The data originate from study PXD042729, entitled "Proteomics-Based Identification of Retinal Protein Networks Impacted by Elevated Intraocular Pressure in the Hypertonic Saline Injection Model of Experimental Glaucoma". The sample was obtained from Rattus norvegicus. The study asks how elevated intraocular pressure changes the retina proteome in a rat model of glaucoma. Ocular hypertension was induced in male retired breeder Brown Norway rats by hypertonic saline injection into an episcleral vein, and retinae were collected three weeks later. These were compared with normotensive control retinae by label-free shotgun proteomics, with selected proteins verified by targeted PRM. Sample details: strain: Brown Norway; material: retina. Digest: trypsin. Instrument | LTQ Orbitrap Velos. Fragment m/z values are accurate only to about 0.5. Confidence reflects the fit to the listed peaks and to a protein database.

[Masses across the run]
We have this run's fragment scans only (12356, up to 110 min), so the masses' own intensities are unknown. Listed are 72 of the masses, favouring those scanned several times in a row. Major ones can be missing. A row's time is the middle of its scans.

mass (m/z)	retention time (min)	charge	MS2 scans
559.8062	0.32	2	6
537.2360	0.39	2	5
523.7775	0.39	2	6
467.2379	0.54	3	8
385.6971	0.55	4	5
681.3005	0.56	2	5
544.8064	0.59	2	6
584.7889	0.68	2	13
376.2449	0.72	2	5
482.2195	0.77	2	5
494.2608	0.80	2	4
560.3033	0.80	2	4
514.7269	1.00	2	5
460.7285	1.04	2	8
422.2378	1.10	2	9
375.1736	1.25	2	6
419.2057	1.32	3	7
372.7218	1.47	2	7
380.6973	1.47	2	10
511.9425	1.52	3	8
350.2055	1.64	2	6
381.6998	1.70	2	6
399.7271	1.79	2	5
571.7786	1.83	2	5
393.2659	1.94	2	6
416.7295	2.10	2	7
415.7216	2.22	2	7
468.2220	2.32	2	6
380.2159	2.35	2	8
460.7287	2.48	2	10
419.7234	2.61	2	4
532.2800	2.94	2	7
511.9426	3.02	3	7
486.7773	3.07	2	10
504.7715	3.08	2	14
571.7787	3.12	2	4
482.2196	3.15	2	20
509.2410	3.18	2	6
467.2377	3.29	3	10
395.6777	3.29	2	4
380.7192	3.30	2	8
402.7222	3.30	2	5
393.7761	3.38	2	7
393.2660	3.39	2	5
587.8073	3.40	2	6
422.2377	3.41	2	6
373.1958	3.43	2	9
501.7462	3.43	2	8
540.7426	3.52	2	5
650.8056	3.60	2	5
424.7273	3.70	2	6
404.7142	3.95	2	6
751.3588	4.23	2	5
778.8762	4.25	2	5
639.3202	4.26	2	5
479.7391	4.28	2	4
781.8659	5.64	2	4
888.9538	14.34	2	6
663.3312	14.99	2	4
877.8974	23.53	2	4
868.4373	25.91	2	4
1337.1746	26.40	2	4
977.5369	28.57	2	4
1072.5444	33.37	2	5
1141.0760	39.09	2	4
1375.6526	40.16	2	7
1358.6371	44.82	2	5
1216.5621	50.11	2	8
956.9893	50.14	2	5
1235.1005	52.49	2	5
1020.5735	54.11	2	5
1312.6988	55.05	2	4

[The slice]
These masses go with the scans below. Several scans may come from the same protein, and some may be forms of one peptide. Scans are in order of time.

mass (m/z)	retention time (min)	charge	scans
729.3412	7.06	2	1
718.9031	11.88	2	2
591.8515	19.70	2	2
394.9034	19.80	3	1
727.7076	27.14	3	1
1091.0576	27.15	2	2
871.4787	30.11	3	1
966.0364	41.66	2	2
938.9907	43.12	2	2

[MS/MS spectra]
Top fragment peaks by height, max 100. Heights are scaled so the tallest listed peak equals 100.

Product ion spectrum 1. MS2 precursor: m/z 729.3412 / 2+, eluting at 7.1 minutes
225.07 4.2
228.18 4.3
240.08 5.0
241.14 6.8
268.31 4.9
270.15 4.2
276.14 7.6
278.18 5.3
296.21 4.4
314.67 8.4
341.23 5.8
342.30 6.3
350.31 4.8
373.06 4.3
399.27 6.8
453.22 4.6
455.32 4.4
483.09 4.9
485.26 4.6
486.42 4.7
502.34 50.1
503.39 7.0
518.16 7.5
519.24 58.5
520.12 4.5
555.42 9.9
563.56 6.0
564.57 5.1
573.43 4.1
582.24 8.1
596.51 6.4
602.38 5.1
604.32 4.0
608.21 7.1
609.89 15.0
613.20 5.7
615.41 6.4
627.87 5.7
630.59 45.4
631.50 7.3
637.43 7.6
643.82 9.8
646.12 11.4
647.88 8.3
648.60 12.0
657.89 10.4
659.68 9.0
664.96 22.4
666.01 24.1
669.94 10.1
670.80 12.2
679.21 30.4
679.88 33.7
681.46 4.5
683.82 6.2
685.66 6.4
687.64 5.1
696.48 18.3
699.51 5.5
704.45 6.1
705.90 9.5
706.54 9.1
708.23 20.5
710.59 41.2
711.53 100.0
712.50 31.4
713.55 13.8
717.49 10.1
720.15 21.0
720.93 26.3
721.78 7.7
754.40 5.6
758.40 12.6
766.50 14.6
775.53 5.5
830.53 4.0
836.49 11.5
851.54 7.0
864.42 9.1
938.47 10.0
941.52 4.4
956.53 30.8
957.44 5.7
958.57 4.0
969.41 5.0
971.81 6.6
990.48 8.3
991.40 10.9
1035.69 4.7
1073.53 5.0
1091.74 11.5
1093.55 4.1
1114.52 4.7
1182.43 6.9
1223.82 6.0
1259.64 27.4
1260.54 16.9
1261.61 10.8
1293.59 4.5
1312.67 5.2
Fragment assignments: 502.34 = y4 | 630.59 = y12++ | 956.53 = b10 | 679.21 = y13++ | 1259.64 = y12 | 1260.54 = y12 iso1 | 758.40 = y7-NH3 | 1091.74 = y10 | 938.47 = b10-H2O | 555.42 = b6 | 990.48 = y9 | 276.14 = y2 | 503.39 = y4 iso1 | 704.45 = y6 | 957.44 = b10 iso1 | 754.40 = b8 | 775.53 = y7 | 278.18 = b3-H2O | 1073.53 = y10-H2O | 268.31 = a3 | 1035.69 = b11-H2O | 485.26 = y4-NH3 | 1293.59 = b13-H2O | 296.21 = b3
Sequence: TPPATSQASDPEEK [99%]
From: Purkinje cell protein 4-like 1 (Pcp4l1, A0A8I6AUS6)

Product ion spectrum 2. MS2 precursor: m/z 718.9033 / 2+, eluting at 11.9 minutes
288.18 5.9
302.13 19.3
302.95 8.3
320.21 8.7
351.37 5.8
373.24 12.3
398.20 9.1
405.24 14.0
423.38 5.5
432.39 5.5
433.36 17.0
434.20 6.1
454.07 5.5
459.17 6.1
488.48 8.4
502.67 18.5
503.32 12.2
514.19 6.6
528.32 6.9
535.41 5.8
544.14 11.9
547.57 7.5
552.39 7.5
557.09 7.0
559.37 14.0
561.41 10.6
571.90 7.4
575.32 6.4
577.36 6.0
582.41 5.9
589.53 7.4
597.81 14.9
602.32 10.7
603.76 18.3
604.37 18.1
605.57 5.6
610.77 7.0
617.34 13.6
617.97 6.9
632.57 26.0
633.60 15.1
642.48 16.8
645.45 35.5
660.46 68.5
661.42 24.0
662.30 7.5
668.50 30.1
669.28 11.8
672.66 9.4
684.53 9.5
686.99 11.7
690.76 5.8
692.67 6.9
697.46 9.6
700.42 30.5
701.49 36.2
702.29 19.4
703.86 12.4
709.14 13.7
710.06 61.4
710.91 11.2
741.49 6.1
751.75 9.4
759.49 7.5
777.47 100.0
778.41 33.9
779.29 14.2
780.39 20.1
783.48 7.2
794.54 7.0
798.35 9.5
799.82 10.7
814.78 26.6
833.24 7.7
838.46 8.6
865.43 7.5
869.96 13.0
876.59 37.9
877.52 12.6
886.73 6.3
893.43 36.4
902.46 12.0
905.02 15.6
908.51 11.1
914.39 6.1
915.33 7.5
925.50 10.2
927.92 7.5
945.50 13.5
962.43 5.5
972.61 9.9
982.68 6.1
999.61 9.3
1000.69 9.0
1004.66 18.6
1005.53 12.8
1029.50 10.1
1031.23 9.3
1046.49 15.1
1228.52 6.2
Fragment assignments: 777.47 = y7 | 660.46 = b6 | 710.06 = p-H2O++ | 876.59 = y8 | 778.41 = y7 iso1 | 661.42 = b6 iso1 | 302.13 = b3-H2O | 1004.66 = y9 | 433.36 = b4 | 642.48 = b6-H2O | 559.37 = y10++ | 405.24 = a4 | 1005.53 = y9 iso1 | 877.52 = y8 iso1 | 561.41 = b5 | 999.61 = b9 | 320.21 = b3 | 759.49 = y7-H2O | 552.39 = y5 | 982.68 = b9-NH3 | 434.20 = b4 iso1 | 535.41 = y5-NH3
Sequence: ATFIKVPQNPHGK [99%]
From: Nucleolin (Ncl, P13383)

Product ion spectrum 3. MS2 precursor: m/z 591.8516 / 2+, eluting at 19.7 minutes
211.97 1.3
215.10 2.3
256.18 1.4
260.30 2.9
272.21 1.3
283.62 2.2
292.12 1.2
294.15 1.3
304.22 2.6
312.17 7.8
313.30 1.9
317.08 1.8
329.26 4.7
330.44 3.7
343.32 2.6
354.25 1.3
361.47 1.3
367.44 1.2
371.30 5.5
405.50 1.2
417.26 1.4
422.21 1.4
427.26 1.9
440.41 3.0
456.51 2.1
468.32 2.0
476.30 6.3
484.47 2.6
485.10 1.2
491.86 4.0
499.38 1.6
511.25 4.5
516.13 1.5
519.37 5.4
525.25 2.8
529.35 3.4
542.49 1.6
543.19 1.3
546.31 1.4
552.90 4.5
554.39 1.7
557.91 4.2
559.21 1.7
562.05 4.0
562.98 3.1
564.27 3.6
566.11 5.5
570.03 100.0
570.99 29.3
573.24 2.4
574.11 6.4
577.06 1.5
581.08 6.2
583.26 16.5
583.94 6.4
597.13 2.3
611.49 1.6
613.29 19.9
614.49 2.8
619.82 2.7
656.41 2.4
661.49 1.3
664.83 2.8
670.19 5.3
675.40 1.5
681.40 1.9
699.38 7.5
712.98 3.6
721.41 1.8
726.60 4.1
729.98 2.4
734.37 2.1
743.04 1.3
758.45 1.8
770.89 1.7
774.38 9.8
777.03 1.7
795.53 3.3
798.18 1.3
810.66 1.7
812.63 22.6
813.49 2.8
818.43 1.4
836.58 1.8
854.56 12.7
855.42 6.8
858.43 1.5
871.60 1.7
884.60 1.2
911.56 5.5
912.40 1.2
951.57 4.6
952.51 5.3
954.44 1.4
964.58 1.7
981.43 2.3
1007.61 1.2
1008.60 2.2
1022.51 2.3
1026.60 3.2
Fragment assignments: 812.63 = y7 | 613.29 = b5 | 854.56 = b7 | 312.17 = y3-NH3 | 699.38 = y6 | 855.42 = b7 iso1 | 371.30 = b3 | 911.56 = b8 | 329.26 = y3 | 951.57 = y8-NH3 | 726.60 = b6 | 795.53 = y7-NH3 | 813.49 = y7 iso1 | 343.32 = a3 | 484.47 = b4 | 215.10 = b2 | 1008.60 = b9 | 912.40 = b8 iso1
Sequence: TIRLELQGPR [99%]
From: Nucleolin (Ncl, P13383)

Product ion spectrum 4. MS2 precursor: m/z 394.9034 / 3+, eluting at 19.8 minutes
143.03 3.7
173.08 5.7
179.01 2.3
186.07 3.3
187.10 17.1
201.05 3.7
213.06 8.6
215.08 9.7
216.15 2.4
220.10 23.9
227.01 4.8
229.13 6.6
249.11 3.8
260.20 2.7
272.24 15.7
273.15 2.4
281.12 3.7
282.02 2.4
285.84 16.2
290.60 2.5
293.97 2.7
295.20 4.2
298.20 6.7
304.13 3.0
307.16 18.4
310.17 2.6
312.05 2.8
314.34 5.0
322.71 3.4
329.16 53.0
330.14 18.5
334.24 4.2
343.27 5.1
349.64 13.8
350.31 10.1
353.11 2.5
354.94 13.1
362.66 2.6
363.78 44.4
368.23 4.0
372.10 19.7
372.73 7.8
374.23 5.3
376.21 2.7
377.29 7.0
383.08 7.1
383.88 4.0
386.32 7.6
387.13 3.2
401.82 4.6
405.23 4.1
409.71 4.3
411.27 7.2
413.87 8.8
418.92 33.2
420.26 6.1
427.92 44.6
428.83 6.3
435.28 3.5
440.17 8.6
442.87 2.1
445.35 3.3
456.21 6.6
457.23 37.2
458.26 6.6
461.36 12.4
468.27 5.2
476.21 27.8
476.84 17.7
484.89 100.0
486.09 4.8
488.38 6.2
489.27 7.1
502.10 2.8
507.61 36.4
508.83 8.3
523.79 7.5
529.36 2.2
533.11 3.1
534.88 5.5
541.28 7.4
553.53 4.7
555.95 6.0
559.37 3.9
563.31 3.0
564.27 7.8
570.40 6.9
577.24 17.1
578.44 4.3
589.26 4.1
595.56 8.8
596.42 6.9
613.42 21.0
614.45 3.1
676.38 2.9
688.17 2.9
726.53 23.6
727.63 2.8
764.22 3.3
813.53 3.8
The same neutral mass as scan 3, in a different charge state and at about the same time. Shared peaks include scan 3's b2, b5, b6 and y3.
Fragment assignments: 484.89 = y8++ | 329.16 = y3 | 427.92 = b7++ | 363.78 = b6++ | 457.23 = y4 | 418.92 = b7-H2O++ | 726.53 = b6 | 613.42 = b5 | 307.16 = b5++ | 187.10 = a2 | 285.84 = y5++ | 272.24 = y2 | 354.94 = b6-H2O++ | 350.31 = y6++ | 215.08 = b2 | 440.17 = y4-NH3 | 570.40 = y5 | 458.26 = y4 iso1 | 614.45 = b5 iso1 | 727.63 = b6 iso1
Sequence: TIRLELQGPR [99%]
From: Nucleolin (Ncl, P13383)

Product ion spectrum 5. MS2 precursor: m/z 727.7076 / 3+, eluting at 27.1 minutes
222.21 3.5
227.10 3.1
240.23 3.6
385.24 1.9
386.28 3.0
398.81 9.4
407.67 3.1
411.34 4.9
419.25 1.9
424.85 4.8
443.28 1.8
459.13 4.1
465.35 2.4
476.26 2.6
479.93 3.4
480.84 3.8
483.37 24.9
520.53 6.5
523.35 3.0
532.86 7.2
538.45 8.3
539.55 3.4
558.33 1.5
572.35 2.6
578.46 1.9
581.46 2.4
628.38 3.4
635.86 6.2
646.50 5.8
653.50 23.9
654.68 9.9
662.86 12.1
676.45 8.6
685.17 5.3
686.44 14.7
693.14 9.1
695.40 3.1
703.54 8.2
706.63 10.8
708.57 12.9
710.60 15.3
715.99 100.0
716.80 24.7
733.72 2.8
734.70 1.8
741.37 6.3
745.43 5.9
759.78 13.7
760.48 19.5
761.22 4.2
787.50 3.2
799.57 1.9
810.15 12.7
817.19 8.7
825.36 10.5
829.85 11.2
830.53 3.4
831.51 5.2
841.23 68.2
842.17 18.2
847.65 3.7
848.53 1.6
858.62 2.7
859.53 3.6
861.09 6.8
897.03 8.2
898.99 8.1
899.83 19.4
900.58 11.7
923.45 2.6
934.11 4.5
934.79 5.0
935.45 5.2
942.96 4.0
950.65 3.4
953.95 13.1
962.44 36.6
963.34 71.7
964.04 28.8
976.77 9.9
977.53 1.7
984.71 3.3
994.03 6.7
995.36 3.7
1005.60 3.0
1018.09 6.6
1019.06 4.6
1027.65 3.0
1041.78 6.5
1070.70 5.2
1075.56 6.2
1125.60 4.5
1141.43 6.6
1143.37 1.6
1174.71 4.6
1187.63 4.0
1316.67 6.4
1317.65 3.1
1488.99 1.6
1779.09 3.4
Fragment assignments: 715.99 = b13-H2O++ | 841.23 = y16++ | 962.44 = y19++ | 653.50 = y13++ | 760.48 = b7-NH3 | 759.78 = y15++ | 825.36 = b16++ | 676.45 = y7 | 538.45 = y11++ | 1316.67 = b12-H2O | 1075.56 = y11 | 934.11 = y18++ | 847.65 = y9 | 240.23 = b2-H2O | 830.53 = y9-NH3 | 386.28 = b4 | 419.25 = y4 | 848.53 = y9 iso1
Sequence: EKGADYLVTEVENGGSLGSKK [99%]
From: Pyruvate kinase PKM (Pkm, P11980)

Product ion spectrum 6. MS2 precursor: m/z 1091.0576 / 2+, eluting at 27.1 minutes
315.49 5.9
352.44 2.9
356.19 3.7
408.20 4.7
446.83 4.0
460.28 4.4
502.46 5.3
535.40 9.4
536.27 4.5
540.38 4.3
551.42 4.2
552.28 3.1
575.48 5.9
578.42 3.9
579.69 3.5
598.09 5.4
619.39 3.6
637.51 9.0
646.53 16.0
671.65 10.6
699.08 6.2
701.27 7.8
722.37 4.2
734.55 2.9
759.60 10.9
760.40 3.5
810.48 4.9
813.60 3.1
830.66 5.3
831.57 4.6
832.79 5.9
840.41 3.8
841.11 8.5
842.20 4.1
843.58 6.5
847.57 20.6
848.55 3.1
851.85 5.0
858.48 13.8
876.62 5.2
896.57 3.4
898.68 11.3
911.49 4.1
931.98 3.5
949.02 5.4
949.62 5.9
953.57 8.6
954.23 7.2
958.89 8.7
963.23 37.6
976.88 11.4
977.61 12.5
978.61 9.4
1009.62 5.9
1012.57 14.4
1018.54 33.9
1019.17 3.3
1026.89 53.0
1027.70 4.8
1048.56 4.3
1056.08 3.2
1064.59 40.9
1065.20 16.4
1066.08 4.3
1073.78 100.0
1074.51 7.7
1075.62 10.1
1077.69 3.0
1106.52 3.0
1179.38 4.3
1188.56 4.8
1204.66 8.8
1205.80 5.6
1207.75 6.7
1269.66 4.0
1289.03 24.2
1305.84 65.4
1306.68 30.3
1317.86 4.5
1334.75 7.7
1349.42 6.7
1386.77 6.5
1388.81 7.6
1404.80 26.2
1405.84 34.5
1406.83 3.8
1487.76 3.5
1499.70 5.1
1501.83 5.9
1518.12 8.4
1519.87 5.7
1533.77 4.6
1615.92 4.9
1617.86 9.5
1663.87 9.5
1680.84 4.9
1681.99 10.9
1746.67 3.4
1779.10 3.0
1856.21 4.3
The same neutral mass as scan 5, at another charge and at about the same time. Shared peaks include that scan's y9, y11 and y16++.
Fragment assignments: 1305.84 = y13 | 1026.89 = y20++ | 1306.68 = y13 iso1 | 1404.80 = y14 | 847.57 = y9 | 646.53 = b6-H2O | 858.48 = b8-H2O | 977.61 = b9 | 898.68 = y17++ | 759.60 = y15++ or b7-H2O | 1075.62 = y11 | 1663.87 = y16-NH3 | 978.61 = b9 iso1 | 1204.66 = y12 | 953.57 = y19-H2O++ | 841.11 = y16++ | 1334.75 = b12 | 1386.77 = y14-H2O | 949.62 = a9 | 876.62 = b8 | 619.39 = y6 | 1487.76 = b14-H2O | 1106.52 = b10
Sequence: EKGADYLVTEVENGGSLGSKK [99%]
From: Pyruvate kinase PKM (Pkm, P11980)

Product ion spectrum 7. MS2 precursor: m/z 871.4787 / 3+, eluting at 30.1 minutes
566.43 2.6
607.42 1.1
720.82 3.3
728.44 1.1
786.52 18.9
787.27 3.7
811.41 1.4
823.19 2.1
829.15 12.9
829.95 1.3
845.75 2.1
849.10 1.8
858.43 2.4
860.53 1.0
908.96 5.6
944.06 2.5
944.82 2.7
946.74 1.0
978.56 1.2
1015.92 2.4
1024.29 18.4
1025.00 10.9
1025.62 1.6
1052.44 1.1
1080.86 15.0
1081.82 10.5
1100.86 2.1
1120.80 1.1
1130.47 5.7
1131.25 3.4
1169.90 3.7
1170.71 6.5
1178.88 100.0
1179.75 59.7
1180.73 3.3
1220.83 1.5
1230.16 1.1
Fragment assignments: 1178.88 = y20++ | 786.52 = y20+++ | 1024.29 = y17++ | 1080.86 = y18++ | 829.15 = y21+++ | 1130.47 = y19++ | 720.82 = y18+++ | 566.43 = b6 | 944.06 = y16++
Sequence: AGKPVIC(+57.02)ATQMLESMIKKPRPTR [90%]
From: Pyruvate kinase PKM (Pkm, P11980)

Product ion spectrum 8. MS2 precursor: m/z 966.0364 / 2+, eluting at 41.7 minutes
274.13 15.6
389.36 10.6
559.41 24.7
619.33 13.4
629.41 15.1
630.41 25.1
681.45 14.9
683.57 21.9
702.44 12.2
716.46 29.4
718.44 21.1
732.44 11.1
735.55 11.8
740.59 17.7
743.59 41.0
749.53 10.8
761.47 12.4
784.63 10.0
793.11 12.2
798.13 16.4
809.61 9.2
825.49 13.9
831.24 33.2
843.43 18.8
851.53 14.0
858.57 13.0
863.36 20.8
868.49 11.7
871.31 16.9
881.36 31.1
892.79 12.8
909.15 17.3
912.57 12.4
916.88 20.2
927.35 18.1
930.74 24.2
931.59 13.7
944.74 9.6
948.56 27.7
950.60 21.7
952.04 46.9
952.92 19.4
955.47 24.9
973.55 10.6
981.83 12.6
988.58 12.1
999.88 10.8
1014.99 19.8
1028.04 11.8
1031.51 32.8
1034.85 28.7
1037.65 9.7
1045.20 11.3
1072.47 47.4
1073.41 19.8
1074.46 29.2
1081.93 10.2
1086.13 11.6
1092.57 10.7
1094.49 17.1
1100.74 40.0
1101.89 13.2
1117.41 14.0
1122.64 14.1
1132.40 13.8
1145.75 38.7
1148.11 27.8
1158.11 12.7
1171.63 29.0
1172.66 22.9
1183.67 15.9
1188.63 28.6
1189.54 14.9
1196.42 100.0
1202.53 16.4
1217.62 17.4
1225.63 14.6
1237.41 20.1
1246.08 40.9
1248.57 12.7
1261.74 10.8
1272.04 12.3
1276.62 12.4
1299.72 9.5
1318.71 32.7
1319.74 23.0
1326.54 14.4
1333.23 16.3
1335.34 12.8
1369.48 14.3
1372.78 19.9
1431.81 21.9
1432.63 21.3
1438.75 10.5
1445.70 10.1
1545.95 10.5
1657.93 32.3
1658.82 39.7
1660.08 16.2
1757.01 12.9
Fragment assignments: 743.59 = y7 | 1100.74 = y10 | 1658.82 = b16 iso1 | 1318.71 = y12 | 1657.93 = b16 | 881.36 = y16++ | 716.46 = y13++ | 1171.63 = y11 or b11-NH3 | 1188.63 = b11 | 630.41 = y6 | 559.41 = y5 | 1319.74 = y12 iso1 | 1431.81 = y13 | 1432.63 = y13 iso1 | 1372.78 = b13 | 274.13 = y2 | 1189.54 = b11 iso1 | 1101.89 = y10 iso1 | 858.57 = y8 | 1757.01 = b17 | 732.44 = a7 | 389.36 = y3
Sequence: VAISELFAKNDLAAVDVR [99%]
From: Nucleolin (Ncl, P13383)

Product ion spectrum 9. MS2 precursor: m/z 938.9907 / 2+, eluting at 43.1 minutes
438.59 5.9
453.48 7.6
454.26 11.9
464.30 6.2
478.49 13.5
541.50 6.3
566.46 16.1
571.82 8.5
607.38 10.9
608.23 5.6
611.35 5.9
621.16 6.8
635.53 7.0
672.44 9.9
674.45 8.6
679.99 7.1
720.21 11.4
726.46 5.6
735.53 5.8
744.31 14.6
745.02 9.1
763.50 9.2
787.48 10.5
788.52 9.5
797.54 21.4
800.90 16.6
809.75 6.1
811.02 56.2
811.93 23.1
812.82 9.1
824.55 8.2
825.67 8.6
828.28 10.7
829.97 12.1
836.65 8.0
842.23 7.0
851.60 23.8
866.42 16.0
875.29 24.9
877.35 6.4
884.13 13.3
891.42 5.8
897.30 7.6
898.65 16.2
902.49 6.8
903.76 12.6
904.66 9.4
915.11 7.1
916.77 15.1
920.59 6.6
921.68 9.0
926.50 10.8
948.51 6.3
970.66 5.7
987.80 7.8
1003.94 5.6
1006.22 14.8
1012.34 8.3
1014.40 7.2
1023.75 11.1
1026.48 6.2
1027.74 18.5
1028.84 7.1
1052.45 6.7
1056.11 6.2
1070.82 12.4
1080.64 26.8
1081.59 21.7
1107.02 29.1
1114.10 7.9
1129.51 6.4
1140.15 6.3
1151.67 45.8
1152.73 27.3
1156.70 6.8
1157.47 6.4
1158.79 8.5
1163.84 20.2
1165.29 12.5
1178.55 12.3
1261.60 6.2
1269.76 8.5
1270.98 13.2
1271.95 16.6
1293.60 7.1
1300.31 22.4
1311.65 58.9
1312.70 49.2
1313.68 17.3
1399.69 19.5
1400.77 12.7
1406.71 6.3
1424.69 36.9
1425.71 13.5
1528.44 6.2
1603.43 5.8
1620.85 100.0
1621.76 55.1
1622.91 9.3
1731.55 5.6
Fragment assignments: 1620.85 = y14 | 1311.65 = y11 | 811.02 = y14++ | 1621.76 = y14 iso1 | 1312.70 = y11 iso1 | 1151.67 = y10 | 1424.69 = y12 | 1152.73 = y10 iso1 | 1080.64 = y9 | 875.29 = y15++ | 851.60 = y7 | 1081.59 = y9 iso1 | 797.54 = b8 | 1399.69 = b13 | 898.65 = b9 | 566.46 = b6 | 478.49 = y4 | 1425.71 = y12 iso1 | 1400.77 = b13 iso1 | 903.76 = y16++ | 607.38 = y5 | 453.48 = b5 | 1293.60 = y11-H2O | 1406.71 = y12-H2O | 1026.48 = b10 | 608.23 = y5 iso1 | 726.46 = b7
Sequence: AGKPVIC(+57.02)ATQMLESMIK [99%]
From: Pyruvate kinase PKM (Pkm, P11980)

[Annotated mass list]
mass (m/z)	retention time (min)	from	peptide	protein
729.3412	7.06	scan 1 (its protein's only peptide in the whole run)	TPPATSQASDPEEK	Pcp4l1 (rests on one peptide)
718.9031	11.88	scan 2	ATFIKVPQNPHGK	Ncl
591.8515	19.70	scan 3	TIRLELQGPR	Ncl
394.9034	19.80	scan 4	TIRLELQGPR	Ncl
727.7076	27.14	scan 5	EKGADYLVTEVENGGSLGSKK	Pkm
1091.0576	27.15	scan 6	EKGADYLVTEVENGGSLGSKK	Pkm
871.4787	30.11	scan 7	AGKPVIC(+57.02)ATQMLESMIKKPRPTR	Pkm
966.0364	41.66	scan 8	VAISELFAKNDLAAVDVR	Ncl
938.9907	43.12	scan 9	AGKPVIC(+57.02)ATQMLESMIK	Pkm

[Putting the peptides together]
- Scans 2, 3, 4 and 8: 3 peptides of Nucleolin (Ncl, P13383). These scans cover residues 329-346, 512-524 and 555-564 of its 713 residues.
- Scans 5, 6, 7 and 9: 3 peptides of Pyruvate kinase PKM (Pkm, P11980). These scans cover residues 187-207 and 320-342 of its 531 residues.